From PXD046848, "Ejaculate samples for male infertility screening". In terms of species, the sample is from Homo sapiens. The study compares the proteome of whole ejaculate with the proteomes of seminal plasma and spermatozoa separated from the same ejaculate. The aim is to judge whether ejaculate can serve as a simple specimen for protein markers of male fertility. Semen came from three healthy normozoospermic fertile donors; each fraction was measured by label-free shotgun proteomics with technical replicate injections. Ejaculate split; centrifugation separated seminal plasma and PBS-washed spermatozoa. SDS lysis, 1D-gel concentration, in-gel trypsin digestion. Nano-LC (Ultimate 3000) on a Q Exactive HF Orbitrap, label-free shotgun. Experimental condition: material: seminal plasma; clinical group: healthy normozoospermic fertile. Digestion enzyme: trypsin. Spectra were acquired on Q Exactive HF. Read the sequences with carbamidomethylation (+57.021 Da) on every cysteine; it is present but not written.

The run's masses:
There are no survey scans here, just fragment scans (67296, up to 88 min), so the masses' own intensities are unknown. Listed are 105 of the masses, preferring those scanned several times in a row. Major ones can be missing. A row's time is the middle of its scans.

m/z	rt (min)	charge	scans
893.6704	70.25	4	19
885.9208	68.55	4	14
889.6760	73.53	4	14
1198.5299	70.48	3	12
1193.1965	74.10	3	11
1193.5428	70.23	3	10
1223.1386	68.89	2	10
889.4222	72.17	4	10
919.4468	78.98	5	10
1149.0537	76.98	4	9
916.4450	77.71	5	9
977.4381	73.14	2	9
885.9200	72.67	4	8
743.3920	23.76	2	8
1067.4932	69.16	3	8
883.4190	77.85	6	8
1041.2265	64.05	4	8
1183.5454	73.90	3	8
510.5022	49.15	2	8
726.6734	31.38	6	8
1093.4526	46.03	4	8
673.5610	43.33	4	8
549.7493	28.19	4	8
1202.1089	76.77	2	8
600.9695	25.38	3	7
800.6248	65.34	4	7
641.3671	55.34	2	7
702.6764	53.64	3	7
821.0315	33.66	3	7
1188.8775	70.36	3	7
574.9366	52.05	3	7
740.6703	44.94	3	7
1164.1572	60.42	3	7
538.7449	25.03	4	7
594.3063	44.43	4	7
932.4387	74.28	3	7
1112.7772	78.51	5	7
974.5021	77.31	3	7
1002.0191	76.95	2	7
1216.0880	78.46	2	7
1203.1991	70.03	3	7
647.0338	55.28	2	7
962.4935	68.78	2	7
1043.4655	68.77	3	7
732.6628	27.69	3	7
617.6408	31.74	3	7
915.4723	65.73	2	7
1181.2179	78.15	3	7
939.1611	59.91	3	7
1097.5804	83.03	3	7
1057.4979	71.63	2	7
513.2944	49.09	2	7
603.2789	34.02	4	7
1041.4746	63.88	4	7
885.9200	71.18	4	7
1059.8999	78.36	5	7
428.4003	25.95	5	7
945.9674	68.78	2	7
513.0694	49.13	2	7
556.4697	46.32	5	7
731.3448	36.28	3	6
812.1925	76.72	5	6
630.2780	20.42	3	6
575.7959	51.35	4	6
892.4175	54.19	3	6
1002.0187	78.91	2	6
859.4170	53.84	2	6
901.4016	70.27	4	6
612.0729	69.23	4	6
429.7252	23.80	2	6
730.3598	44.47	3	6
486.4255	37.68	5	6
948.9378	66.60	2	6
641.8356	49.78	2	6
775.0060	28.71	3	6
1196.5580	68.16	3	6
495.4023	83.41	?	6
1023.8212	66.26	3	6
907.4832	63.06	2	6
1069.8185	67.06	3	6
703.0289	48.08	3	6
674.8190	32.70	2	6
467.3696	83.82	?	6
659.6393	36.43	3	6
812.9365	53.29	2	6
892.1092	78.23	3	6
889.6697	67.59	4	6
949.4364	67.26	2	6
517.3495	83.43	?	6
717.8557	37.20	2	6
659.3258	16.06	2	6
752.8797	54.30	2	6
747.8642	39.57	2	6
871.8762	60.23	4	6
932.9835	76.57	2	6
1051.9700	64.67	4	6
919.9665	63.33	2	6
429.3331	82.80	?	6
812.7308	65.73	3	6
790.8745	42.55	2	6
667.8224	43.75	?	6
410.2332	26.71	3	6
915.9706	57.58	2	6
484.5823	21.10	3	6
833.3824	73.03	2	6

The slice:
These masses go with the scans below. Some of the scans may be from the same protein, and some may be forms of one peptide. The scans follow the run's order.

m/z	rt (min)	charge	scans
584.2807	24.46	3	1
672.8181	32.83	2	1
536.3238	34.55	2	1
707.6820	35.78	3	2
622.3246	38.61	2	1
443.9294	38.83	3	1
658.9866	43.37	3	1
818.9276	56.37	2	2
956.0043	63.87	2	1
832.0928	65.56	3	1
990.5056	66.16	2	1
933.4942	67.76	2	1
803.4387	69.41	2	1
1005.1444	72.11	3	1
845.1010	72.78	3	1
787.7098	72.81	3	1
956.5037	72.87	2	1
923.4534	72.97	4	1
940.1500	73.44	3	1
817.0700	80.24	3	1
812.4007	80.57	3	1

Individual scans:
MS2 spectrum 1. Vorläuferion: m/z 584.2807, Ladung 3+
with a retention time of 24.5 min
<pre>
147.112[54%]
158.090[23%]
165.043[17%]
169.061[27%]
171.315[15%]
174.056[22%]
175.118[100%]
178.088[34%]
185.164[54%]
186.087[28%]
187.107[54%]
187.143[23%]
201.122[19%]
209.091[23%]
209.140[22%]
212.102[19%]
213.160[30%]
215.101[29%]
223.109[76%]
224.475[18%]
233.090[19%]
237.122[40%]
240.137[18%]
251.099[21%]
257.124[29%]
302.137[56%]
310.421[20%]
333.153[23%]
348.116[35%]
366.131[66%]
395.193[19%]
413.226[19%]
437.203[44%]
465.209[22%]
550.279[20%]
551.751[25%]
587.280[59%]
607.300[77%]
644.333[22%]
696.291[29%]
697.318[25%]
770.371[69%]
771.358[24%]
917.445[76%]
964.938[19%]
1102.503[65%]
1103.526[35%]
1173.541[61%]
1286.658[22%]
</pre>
Proposed sequence: YSDVIAGQFYGHTHR
Confidence: high
Fragment matches: y1-17 (158.090), y1 (175.118), int VI-28 (185.164), int GQ (186.087), int DV-28 (187.107), int VI (213.160), int DV (215.101), a2 (223.109), b2-18 (233.090), b2 (251.099), int AGQ (257.124), int GQF (333.153), b3-18 (348.116), b3 (366.131), y3 (413.226), y4 (550.279), y10^2 (587.280), y5 (607.300), y6 (770.371), y7 (917.445), y9 (1102.503), y10 (1173.541), y11 (1286.658)

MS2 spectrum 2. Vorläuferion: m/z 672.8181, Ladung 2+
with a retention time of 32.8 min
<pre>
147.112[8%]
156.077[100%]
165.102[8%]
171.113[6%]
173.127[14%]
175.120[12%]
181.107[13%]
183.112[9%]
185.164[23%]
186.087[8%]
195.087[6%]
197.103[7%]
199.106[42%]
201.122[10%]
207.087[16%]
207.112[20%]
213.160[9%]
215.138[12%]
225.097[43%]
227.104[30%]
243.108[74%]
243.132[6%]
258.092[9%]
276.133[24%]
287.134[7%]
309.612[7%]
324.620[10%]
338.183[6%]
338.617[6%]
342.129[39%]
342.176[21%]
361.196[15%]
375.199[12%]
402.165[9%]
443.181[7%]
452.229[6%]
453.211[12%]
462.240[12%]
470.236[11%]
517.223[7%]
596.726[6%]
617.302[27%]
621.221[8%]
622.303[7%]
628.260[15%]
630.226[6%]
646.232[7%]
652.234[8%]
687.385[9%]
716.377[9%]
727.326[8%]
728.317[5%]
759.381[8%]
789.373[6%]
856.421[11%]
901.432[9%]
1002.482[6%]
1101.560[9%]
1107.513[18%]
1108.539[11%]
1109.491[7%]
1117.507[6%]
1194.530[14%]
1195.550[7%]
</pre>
Proposed sequence: not identified

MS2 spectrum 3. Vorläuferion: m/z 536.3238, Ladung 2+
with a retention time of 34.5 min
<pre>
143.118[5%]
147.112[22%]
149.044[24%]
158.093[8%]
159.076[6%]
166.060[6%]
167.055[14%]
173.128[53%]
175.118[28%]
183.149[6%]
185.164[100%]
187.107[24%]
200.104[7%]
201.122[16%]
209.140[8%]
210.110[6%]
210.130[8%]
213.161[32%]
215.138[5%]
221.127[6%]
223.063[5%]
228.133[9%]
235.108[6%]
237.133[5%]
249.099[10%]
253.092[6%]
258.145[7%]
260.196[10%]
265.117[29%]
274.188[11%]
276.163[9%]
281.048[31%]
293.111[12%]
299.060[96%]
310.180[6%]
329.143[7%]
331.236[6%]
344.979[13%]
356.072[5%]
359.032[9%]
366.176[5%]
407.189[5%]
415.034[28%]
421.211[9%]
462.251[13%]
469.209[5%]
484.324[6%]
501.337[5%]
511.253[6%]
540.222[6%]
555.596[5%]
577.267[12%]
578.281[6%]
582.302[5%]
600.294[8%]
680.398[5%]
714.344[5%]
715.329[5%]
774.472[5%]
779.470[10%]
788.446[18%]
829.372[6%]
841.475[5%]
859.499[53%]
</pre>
Proposed sequence: LVASAEQLLK
Confidence: fairly high
Fragment matches: y1 (147.112), a2 (185.164), b2 (213.161), int VAS (258.145), y2 (260.196), int AEQ (329.143), y4 (501.337), y7 (788.446), y8-18 (841.475), y8 (859.499)

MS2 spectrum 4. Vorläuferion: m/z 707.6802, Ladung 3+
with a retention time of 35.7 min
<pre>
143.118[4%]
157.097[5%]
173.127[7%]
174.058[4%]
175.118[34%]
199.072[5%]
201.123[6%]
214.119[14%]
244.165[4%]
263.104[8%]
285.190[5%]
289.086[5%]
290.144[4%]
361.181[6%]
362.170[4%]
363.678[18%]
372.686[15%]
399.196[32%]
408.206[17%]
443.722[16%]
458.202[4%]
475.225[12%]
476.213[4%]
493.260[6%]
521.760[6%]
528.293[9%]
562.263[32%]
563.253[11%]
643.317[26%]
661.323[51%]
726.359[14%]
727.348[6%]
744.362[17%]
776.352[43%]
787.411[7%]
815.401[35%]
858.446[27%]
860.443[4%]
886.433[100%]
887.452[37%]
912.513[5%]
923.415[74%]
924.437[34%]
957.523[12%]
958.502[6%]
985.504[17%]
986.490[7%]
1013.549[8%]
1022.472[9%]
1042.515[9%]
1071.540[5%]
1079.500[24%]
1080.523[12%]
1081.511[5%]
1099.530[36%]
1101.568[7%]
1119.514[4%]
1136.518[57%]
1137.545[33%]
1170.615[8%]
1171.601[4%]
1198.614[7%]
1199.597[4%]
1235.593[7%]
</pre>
Proposed sequence: RGTGGVDTAAVGGVFDVSNADR
Confidence: high
Fragment matches: int GV (157.097), y1 (175.118), int GGV (214.119), int FD (263.104), y2 (290.144), y3 (361.181), int VFD (362.170), b8-18^2 (363.678), b8^2 (372.686), b9-18^2 (399.196), b9^2 (408.206), b10^2 (443.722), y4-17 (458.202), y4 (475.225), b11^2 (493.260), b12^2 (521.760), b6 (528.293), y5 (562.263), b7 (643.317), y6 (661.323), b8-18 (726.359), b8-17 (727.348), b8 (744.362), y7 (776.352), b9 (815.401), a10 (858.446), b10 (886.433), y8 (923.415), b11 (985.504), y9 (1022.472), b12 (1042.515), y10 (1079.500), b13 (1099.530), y11-17 (1119.514), y11 (1136.518), a14 (1170.615), b14 (1198.614), y12 (1235.593)

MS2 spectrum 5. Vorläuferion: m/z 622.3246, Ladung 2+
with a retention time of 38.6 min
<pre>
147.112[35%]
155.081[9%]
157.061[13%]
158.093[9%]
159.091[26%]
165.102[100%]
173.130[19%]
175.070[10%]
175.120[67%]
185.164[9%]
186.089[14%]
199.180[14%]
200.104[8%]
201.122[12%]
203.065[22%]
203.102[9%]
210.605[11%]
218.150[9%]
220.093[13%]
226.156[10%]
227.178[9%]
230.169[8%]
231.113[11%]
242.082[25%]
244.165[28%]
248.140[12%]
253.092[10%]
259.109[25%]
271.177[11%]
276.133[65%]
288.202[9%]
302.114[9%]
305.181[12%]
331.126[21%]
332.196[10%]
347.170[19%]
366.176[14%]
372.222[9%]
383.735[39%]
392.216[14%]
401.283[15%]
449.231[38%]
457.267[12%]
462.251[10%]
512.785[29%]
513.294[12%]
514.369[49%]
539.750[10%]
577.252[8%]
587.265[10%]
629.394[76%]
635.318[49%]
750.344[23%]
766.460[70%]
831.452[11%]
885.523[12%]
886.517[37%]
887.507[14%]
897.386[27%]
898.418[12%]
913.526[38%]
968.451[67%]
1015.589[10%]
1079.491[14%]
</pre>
Proposed sequence: SDQFHDILIR
Confidence: high
Fragment matches: y1-17 (158.093), a2 (175.070), y1 (175.120), b2 (203.065), y2-17 (271.177), y2 (288.202), b3 (331.126), int HDI (366.176), y6^2 (383.735), y3 (401.283), y7^2 (457.267), y8-17^2 (512.785), y4 (514.369), y5 (629.394), y6 (766.460), y7 (913.526)

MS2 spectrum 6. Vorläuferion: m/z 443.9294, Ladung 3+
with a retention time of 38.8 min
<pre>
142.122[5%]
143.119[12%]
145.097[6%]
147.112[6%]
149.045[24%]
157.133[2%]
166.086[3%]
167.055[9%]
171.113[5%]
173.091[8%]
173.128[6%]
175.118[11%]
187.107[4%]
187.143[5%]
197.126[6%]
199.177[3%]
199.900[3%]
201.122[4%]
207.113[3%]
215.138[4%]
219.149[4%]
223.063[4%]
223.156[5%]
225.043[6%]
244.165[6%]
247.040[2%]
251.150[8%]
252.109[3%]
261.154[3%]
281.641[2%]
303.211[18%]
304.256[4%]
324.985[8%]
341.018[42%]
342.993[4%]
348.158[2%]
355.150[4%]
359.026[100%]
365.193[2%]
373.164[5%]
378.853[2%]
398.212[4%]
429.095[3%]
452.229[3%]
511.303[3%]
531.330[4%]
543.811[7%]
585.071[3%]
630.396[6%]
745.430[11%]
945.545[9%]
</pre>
Proposed sequence: ITAVSLDVLDKR
Confidence: high
Fragment matches: y1 (175.118), a2 (187.143), b2-18 (197.126), b2 (215.138), y2 (303.211), y4 (531.330), y5 (630.396), y6 (745.430), y8 (945.545)

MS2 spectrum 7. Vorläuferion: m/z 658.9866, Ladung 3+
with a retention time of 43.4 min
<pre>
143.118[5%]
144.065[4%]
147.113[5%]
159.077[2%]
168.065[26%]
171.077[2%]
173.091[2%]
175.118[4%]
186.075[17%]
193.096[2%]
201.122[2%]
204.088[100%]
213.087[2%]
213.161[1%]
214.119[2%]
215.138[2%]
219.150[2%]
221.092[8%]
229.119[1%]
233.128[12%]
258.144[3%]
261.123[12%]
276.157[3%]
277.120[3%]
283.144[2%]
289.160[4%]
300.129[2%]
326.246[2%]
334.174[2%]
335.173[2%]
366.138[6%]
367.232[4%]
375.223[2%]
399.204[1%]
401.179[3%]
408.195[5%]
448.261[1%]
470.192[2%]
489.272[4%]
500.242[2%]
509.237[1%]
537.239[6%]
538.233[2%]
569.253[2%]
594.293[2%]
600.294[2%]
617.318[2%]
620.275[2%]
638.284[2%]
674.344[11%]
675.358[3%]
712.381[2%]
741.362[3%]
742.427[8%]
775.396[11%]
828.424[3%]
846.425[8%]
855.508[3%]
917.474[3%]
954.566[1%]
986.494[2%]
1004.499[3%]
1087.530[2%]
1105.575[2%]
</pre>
Proposed sequence: YGIPYFETSAATGQNVEK
Confidence: high
Fragment matches: y1 (147.113), a2 (193.096), b2 (221.092), y2-18 (258.144), y2 (276.157), int GQN (300.129), b3 (334.174), y3 (375.223), int TGQN (401.179), y4 (489.272), b5 (594.293), y5-17 (600.294), y5 (617.318), int PYFET (638.284), y6 (674.344), b6 (741.362), y7 (775.396), y8-18 (828.424), y8 (846.425), y9 (917.474), y10-18 (986.494), y10 (1004.499), y11-18 (1087.530)

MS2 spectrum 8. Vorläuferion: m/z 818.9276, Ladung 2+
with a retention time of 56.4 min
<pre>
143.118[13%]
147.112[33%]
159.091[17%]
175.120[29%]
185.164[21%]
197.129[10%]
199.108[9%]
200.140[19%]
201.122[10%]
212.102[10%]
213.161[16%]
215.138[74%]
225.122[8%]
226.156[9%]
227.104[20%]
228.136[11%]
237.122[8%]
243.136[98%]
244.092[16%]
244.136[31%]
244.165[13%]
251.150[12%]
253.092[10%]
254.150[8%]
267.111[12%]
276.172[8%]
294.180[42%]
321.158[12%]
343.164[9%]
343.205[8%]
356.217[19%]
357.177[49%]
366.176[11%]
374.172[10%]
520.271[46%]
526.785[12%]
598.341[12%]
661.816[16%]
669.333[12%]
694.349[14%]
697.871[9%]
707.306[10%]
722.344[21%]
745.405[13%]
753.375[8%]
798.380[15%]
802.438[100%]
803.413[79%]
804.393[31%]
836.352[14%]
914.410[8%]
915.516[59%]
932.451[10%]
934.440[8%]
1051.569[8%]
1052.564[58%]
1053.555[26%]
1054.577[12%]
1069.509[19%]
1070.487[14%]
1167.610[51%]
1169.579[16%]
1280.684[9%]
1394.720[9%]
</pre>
Proposed sequence: IENIDHLGFFIYR
Confidence: high
Fragment matches: y1 (175.120), int NI-28 (200.140), a2 (215.138), b2-18 (225.122), int NI (228.136), b2 (243.136), int HL (251.150), y2-17 (321.158), int NID (343.164), b3 (357.177), b9^2 (520.271), y8^2 (526.785), y4 (598.341), y11^2 (697.871), b6 (722.344), y5 (745.405), y12-18^2 (753.375), y6 (802.438), y7 (915.516), y8 (1052.564), y9 (1167.610), b10-17 (1169.579), y10 (1280.684), y11 (1394.720)

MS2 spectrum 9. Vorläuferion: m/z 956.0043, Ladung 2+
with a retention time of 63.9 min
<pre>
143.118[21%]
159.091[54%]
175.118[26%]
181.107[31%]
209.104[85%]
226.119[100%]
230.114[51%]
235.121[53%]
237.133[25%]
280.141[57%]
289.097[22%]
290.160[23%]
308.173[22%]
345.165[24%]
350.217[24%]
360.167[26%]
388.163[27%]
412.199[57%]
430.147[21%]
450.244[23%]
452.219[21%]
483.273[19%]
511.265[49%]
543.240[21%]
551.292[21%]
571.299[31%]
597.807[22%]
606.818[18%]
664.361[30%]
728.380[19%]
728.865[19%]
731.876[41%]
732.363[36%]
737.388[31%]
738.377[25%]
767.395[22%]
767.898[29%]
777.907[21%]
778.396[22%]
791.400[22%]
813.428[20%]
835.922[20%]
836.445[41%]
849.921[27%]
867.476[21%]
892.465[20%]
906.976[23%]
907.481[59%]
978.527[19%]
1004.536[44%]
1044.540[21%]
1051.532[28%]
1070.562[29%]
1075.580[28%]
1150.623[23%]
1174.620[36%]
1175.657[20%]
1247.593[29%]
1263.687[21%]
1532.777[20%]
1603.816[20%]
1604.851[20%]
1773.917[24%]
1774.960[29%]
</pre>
Proposed sequence: unknown

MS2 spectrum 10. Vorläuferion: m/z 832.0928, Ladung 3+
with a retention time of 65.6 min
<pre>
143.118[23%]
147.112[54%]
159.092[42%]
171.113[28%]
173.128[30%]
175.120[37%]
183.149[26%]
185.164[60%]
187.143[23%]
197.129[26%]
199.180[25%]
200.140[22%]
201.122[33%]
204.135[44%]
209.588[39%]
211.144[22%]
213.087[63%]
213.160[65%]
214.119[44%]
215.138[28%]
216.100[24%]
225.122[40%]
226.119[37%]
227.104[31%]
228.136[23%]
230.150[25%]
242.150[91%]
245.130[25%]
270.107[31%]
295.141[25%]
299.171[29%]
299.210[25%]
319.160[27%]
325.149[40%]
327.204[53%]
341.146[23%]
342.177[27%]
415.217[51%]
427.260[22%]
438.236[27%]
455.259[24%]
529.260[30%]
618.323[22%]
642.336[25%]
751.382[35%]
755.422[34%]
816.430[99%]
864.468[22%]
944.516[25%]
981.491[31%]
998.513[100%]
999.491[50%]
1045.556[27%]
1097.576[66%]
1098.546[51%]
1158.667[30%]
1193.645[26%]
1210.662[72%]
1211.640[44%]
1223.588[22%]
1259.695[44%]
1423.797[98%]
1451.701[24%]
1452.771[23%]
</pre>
Proposed sequence: AGPDTNGSQFFITLTKPTWLDGK
Confidence: high
Fragment matches: y1 (147.112), imm. W (159.092), y2 (204.135), b3 (226.119), int GPD (270.107), y3 (319.160), int TKP (327.204), b4 (341.146), y4-17 (415.217), y5 (618.323), y7 (816.430), y8 (944.516), y9 (1045.556), y10 (1158.667), y11 (1259.695)

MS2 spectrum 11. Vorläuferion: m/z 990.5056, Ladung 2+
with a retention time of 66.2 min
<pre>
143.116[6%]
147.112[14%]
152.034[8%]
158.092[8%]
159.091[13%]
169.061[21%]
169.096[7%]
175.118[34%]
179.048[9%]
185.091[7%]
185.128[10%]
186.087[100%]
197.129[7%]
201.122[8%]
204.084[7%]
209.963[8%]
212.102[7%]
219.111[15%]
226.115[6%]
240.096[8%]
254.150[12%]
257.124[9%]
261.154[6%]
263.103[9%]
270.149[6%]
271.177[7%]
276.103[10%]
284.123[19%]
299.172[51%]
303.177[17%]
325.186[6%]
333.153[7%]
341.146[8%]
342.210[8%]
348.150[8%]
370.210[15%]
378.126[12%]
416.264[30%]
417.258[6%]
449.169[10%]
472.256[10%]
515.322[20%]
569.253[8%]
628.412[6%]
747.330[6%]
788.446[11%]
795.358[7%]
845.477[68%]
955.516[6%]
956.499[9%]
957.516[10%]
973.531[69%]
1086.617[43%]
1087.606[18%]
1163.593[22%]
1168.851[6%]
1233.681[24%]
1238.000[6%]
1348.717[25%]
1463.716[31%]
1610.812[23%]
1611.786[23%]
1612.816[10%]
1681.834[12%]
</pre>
Proposed sequence: GQIAFDDFIQGCIVLQR
Confidence: high
Fragment matches: a2 (158.092), b2-17 (169.061), y1 (175.118), int IA (185.128), b2 (186.087), int AF (219.111), int FD (263.103), a3 (271.177), b3 (299.172), y2 (303.177), b4 (370.210), y3 (416.264), int AFDD (449.169), y4 (515.322), y5 (628.412), b7 (747.330), y6 (788.446), y7 (845.477), y8-17 (956.499), y8 (973.531), y9 (1086.617), y10 (1233.681), y11 (1348.717), y12 (1463.716), y13 (1610.812), y14 (1681.834)

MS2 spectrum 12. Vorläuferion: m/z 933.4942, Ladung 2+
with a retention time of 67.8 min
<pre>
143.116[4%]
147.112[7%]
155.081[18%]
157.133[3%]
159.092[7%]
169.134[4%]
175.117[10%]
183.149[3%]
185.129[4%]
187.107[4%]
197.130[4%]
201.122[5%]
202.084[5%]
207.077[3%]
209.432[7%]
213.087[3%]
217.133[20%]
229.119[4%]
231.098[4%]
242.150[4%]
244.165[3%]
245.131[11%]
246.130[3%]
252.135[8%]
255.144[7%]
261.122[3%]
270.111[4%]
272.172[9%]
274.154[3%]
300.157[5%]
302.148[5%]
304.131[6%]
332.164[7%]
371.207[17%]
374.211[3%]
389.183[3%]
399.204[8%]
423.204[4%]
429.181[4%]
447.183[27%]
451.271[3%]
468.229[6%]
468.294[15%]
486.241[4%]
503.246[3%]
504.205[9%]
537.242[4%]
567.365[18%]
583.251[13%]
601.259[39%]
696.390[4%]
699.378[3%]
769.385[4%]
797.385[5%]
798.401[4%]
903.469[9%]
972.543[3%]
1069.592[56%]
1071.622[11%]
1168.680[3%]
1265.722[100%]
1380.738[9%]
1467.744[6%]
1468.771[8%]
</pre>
Proposed sequence: PGPFSDPVPYLEVPVPR
Confidence: high
Fragment matches: b2 (155.081), int PV-28 (169.134), y1 (175.117), int PV (197.130), int EV-28 (201.122), int DP (213.087), int PF-28 (217.133), int EV (229.119), int PF (245.131), b3 (252.135), y2-17 (255.144), int PY (261.122), y2 (272.172), int GPF (302.148), a4 (371.207), int GPFS (389.183), b4 (399.204), y4-17 (451.271), b5-18 (468.229), y4 (468.294), b5 (486.241), int PYLE (503.246), y5 (567.365), b6-18 (583.251), b6 (601.259), y6 (696.390), a8 (769.385), b8 (797.385), y8 (972.543), y9 (1069.592), y10 (1168.680), y11 (1265.722), y12 (1380.738)

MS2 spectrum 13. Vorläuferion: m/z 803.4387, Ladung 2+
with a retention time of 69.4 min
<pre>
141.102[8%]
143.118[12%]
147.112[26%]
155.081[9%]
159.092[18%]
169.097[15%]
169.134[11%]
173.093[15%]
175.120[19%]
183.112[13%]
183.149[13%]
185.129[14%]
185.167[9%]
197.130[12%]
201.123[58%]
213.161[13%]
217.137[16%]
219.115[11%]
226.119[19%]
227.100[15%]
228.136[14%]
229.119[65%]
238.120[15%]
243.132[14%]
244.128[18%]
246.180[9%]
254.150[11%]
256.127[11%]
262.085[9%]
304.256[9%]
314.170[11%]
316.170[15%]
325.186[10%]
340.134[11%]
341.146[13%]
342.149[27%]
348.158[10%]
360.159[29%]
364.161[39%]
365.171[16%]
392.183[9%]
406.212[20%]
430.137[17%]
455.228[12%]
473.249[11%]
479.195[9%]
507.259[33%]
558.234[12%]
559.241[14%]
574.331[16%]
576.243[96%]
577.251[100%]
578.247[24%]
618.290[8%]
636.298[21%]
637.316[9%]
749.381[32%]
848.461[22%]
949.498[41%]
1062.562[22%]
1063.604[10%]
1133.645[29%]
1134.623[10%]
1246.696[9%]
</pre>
Proposed sequence: EVMLALTVLETCVK
Confidence: fairly high
Fragment matches: y1 (147.112), a2 (201.123), b2 (229.119), y2 (246.180), int MLA (316.170), b3-18 (342.149), b3 (360.159), y3 (406.212), b4-18 (455.228), b4 (473.249), y4 (507.259), y5-18 (618.290), y5 (636.298), y6 (749.381), y7 (848.461), y8 (949.498), y10 (1133.645), y11 (1246.696)

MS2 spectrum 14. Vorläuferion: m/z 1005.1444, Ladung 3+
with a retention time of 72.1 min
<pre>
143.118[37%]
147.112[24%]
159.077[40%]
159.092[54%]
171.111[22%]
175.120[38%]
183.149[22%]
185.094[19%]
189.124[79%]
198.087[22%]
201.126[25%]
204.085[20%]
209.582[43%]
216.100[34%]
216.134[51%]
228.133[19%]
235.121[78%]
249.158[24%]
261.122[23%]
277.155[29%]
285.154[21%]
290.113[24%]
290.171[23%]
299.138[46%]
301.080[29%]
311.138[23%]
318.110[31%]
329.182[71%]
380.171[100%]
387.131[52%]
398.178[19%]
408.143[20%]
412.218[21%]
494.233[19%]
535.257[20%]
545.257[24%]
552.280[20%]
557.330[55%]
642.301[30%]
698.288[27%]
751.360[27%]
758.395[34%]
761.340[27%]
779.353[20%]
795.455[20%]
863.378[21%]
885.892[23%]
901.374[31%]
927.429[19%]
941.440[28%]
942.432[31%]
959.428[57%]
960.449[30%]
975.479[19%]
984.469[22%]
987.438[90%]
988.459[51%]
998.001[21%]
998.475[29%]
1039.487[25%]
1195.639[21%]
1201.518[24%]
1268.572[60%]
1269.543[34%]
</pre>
Proposed sequence: SKDYEFMWNPHLGYILTCPSNLGTGL
Confidence: fairly high
Fragment matches: imm. W (159.092), y2-18 (171.111), y2 (189.124), int GTG-18 (198.087), int GTG (216.100), b2 (216.134), int NLG (285.154), y3 (290.171), int PSN (299.138), y4-18 (329.182), int DYE (408.143), int PSNL (412.218), b4 (494.233), y8 (758.395), b7 (901.374), b15^2 (941.440), b17-18^2 (1039.487), b9 (1201.518), b21-18^2 (1268.572)

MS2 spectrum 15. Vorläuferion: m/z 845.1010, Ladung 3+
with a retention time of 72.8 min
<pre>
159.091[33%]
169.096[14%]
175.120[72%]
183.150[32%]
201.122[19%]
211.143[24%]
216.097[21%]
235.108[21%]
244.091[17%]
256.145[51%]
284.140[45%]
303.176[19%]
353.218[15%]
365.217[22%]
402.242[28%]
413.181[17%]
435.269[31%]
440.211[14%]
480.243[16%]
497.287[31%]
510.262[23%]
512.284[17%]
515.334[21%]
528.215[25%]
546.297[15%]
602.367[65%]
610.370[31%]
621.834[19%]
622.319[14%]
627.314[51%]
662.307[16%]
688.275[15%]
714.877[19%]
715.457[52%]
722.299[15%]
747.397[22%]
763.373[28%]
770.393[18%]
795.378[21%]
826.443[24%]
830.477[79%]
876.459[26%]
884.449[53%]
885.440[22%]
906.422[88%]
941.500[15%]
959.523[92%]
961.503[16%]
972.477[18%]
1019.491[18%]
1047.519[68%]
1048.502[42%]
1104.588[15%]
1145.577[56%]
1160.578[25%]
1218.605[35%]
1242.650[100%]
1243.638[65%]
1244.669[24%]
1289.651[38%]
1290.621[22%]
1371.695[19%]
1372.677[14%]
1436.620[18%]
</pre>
Proposed sequence: VFIHLCNYIEPWEDLSLVQR picked at isotope +2
Confidence: high
Fragment matches: imm. W (159.091), y1 (175.120), int LS (201.122), int PW-28 (256.145), int PW (284.140), y2 (303.176), y3 (402.242), int EPW (413.181), b4 (497.287), y4 (515.334), int PWED (528.215), y5 (602.367), b5 (610.370), y10^2 (621.834), y6 (715.457), b6 (770.393), y7 (830.477), b7 (884.449), y8-18 (941.500), y8 (959.523), b8 (1047.519), y9 (1145.577), b9 (1160.578), y10 (1242.650), b10 (1289.651), y11 (1371.695)

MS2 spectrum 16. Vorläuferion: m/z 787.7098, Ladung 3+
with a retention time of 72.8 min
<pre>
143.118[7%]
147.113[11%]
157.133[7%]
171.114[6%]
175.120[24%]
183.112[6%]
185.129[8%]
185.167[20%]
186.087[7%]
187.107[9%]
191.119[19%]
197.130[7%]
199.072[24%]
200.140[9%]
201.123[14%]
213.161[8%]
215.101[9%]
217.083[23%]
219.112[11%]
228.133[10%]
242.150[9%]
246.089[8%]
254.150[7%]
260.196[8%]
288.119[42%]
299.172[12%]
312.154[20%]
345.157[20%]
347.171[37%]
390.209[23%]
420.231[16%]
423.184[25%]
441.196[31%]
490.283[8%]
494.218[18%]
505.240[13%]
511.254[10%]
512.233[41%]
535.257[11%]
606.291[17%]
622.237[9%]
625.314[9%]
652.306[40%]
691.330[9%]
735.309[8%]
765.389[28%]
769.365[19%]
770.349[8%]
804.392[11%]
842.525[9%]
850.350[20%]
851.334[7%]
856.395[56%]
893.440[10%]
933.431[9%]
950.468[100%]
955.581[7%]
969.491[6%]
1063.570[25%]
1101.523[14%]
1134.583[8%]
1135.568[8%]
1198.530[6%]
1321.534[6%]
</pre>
Proposed sequence: AFQICAIMNLDNISYADCLK picked at isotope +1
Confidence: fairly high
Fragment matches: y1 (147.113), a2 (191.119), b2 (219.112), y2 (260.196), int ICA (345.157), b3 (347.171), y3 (420.231), y4 (535.257), y5 (606.291), b6 (691.330), y6 (769.365), y13-17^2 (770.349), b7 (804.392), y7 (856.395), y10 (1198.530)

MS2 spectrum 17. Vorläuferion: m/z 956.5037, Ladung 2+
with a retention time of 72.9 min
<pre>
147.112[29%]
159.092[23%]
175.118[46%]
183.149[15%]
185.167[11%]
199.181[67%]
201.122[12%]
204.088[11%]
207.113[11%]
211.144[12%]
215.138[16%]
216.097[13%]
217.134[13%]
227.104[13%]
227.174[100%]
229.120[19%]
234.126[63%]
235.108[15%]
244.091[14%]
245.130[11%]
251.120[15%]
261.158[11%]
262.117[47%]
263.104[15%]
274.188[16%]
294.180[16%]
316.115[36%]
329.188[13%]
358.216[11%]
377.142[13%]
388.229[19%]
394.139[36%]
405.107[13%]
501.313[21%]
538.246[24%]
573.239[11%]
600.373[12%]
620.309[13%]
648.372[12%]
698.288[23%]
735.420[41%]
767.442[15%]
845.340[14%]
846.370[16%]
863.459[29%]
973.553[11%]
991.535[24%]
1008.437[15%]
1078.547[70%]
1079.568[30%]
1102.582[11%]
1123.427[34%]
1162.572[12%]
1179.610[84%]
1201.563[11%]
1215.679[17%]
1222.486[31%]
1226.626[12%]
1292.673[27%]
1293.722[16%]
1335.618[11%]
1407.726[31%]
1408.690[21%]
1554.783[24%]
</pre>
Proposed sequence: LLMFDLTSQQSFLNVR
Confidence: high
Fragment matches: y1 (175.118), a2 (199.181), int DL-28 (201.122), int SF-28 (207.113), int LT (215.138), int SQ (216.097), b2 (227.174), int DL (229.120), int SF (235.108), int LM (245.130), int FL (261.158), int FD (263.104), y2 (274.188), b3 (358.216), y3 (388.229), int MFD (394.139), y4 (501.313), b5 (620.309), y5 (648.372), y6 (735.420), y7 (863.459), y8 (991.535), y9 (1078.547), y10-17 (1162.572), y10 (1179.610), y11 (1292.673), y12 (1407.726), y13 (1554.783)

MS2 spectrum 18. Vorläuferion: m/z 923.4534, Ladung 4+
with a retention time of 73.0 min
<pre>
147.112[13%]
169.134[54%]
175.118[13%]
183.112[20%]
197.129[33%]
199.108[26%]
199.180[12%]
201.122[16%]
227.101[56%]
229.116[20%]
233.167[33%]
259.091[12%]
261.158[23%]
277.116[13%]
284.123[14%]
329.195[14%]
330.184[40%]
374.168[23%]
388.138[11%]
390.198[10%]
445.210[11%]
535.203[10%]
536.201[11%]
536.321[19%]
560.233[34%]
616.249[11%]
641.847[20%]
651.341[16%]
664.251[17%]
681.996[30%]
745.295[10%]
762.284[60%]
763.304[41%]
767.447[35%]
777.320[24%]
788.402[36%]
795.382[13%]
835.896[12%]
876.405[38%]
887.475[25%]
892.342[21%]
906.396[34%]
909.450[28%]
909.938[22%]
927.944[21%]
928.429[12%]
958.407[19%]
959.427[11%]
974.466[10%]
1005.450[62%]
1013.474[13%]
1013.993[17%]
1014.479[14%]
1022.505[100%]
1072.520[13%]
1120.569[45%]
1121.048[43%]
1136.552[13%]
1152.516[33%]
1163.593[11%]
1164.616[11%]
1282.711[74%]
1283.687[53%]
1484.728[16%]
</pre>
Proposed sequence: IFEEEEVEFISVPVPEFADSDPANIVHDFNKK
Confidence: high
Fragment matches: y1 (147.112), int VP-28 (169.134), int IS-18 (183.112), int VP (197.129), int PE-28 (199.108), int IS (201.122), int PE (227.101), int EV (229.116), a2 (233.167), int EE (259.091), b2 (261.158), int FE (277.116), int DPA (284.123), int PEF (374.168), b3 (390.198), int PEFA (445.210), int FEEE (535.203), y4 (536.321), int PEFAD (560.233), y11^2 (641.847), y5 (651.341), y18^3 (681.996), b6 (777.320), y6 (788.402), y15^2 (835.896), b7 (876.405), y7 (887.475), y16^2 (909.450), b8 (1005.450), y18-18^2 (1013.474), y18-17^2 (1013.993), y18^2 (1022.505), y20^2 (1120.569), b9 (1152.516), y11 (1282.711), y13 (1484.728)

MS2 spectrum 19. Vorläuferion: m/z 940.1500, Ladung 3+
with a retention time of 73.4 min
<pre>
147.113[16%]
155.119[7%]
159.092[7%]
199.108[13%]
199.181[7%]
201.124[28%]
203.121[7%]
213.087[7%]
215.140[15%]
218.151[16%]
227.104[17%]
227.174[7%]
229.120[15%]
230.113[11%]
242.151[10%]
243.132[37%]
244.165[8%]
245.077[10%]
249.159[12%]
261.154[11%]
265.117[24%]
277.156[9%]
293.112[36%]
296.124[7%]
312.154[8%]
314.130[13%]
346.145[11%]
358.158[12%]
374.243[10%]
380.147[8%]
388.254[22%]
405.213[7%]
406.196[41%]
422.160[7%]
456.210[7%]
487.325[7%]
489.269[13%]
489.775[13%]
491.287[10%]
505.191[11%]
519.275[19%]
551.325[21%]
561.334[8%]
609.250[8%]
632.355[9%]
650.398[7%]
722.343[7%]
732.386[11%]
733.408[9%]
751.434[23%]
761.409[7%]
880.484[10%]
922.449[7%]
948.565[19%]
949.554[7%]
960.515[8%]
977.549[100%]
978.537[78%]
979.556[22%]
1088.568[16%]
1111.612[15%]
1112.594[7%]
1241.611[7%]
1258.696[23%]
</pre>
Proposed sequence: LEYILTQTYDIEDLQPESLYGLAK picked at isotope +3
Confidence: fairly high
Fragment matches: y1 (147.113), int PE-28 (199.108), int IL-28 (199.181), y2-17 (201.124), a2 (215.140), y2 (218.151), int PE (227.104), int IL (227.174), int DI (229.120), int TQ (230.113), int LQ (242.151), b2 (243.132), int ED (245.077), int YI-28 (249.159), int TY (265.117), int YI (277.156), int EY (293.112), int DIE (358.158), int TYD (380.147), y4 (388.254), int YGLA (405.213), b3 (406.196), y9^2 (489.269), y9^2 13C (489.775), a4 (491.287), b4 (519.275), y5 (551.325), b5 (632.355), b6 (733.408), y7 (751.434), y8 (880.484), y9-17 (960.515), y9 (977.549), y10-17 (1088.568)

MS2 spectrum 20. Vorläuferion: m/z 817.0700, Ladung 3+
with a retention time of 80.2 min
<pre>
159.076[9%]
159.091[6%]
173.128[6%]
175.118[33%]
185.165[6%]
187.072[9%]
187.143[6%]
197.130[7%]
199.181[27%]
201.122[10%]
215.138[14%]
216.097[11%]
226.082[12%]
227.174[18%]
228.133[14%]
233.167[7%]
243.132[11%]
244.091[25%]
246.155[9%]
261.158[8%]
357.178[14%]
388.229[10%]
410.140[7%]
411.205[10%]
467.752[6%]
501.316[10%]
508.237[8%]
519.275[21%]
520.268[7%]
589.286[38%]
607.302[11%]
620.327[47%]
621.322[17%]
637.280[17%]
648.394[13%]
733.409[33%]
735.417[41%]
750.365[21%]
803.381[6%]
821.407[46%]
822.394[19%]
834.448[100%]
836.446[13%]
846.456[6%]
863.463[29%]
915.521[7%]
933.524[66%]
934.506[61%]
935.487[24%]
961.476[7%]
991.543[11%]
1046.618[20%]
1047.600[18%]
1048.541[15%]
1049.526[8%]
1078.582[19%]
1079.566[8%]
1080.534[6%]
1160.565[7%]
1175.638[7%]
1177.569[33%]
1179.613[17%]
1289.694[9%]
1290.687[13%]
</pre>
Relative to scan 17, the neutral mass is about 537.20 Da heavier. Shared peaks include scan 17's y1, y3, y4, y6, y7, y8 and y10.
Proposed sequence: DAMGFLLM(ox)FDLTSQQSFLNVR
Confidence: low
Runners-up: DAM(ox)GFLLMFDLTSQQSFLNVR (low)
Fragment matches (first sequence): a2 (159.076), y1 (175.118), b2 (187.072), y3 (388.229), y4 (501.316), y5 (648.394), y6 (735.417), y7-17 (846.456), y7 (863.463), y8 (991.543), y9 (1078.582), y10 (1179.613)

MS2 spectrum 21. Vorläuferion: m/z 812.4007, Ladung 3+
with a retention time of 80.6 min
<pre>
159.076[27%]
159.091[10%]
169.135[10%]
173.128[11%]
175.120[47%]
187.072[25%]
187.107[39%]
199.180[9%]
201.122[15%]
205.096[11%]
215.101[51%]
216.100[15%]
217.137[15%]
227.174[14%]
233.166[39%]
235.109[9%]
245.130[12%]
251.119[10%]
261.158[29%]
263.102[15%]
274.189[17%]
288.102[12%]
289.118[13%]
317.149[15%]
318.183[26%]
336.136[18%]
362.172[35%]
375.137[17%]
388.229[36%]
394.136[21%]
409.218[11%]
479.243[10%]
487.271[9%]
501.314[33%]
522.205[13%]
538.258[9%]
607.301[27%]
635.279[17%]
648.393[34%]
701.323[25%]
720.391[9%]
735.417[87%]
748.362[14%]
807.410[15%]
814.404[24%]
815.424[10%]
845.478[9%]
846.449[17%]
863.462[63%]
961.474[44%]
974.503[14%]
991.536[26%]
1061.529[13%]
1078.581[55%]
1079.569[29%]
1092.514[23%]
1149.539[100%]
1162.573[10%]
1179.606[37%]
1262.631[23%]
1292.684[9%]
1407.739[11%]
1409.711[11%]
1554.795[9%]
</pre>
Proposed sequence: DAMGFLLMFDLTSQQSFLNVR picked at isotope +2
Confidence: high
Fragment matches: a2 (159.076), y1 (175.120), b2 (187.072), int LL-28 (199.180), int GF (205.096), int SQ (216.100), int LM-28 (217.137), int LL (227.174), int FL-28 (233.166), int SF (235.109), int LM (245.130), int FL (261.158), int FD (263.102), y2 (274.189), int TSQ (317.149), int GFL (318.183), int MGF (336.136), b4 (375.137), y3 (388.229), y8-18^2 (487.271), y4 (501.314), b5 (522.205), b6 (635.279), y5 (648.393), y6 (735.417), b7 (748.362), y7-18 (845.478), y7-17 (846.449), y7 (863.462), y8-17 (974.503), y8 (991.536), y9-17 (1061.529), y9 (1078.581), y10-17 (1162.573), y10 (1179.606), y11 (1292.684), y12 (1407.739), y13 (1554.795)

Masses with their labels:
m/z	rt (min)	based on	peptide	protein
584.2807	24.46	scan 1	YSDVIAGQFYGHTHR	SMPDL3A
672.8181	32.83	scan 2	unknown	-
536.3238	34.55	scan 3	LVASAEQLLK	DPP3
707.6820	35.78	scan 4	RGTGGVDTAAVGGVFDVSNADR	CKB
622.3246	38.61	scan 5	SDQFHDILIR	PDCD6
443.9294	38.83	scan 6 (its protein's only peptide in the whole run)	ITAVSLDVLDKR	EGF (rests on one peptide)
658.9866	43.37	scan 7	YGIPYFETSAATGQNVEK	RAB27B
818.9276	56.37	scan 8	IENIDHLGFFIYR	ITM2B
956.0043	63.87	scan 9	unknown	-
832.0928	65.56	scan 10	AGPDTNGSQFFITLTKPTWLDGK	PPIC
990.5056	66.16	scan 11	GQIAFDDFIQGCIVLQR	PDCD6
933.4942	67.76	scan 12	PGPFSDPVPYLEVPVPR	IDUA
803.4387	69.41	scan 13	EVMLALTVLETCVK	TOM1L2 (or a close relative)
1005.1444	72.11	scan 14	SKDYEFMWNPHLGYILTCPSNLGTGL	CKB
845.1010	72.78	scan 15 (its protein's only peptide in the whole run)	VFIHLCNYIEPWEDLSLVQR picked at isotope +2	TIMP4 (rests on one peptide)
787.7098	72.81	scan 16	AFQICAIMNLDNISYADCLK picked at isotope +1	SMPDL3A
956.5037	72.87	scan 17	LLMFDLTSQQSFLNVR	RAB27B
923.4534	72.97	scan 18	IFEEEEVEFISVPVPEFADSDPANIVHDFNKK	ITM2B
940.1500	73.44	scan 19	LEYILTQTYDIEDLQPESLYGLAK picked at isotope +3	SMPDL3A
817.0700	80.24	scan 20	DAMGFLLM(ox)FDLTSQQSFLNVR (site uncertain)	RAB27B
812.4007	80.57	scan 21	DAMGFLLMFDLTSQQSFLNVR picked at isotope +2	RAB27B

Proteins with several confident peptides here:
- Scans 1, 16 and 19: 3 peptides of Cyclic GMP-AMP phosphodiesterase SMPDL3A (SMPDL3A, Q92484). These scans cover residues 282-296, 370-393 and 426-445 of its 453 residues.
- Scans 4 and 14: 2 peptides of Creatine kinase B-type (CKB, P12277). These scans cover residues 266-291 and 320-341 of its 381 residues.
- Scans 5 and 11: 2 peptides of Programmed cell death protein 6 (PDCD6, O75340). These scans cover residues 127-136 and 144-160 of its 191 residues.
- Scans 7, 17, 20 and 21: 3 peptides of Ras-related protein Rab-27B (RAB27B, O00194). These scans cover residues 91-111 and 155-172 of its 218 residues.
- Scans 8 and 18: 2 peptides of Integral membrane protein 2B (ITM2B, Q9Y287). These scans cover residues 121-152 and 209-221 of its 266 residues.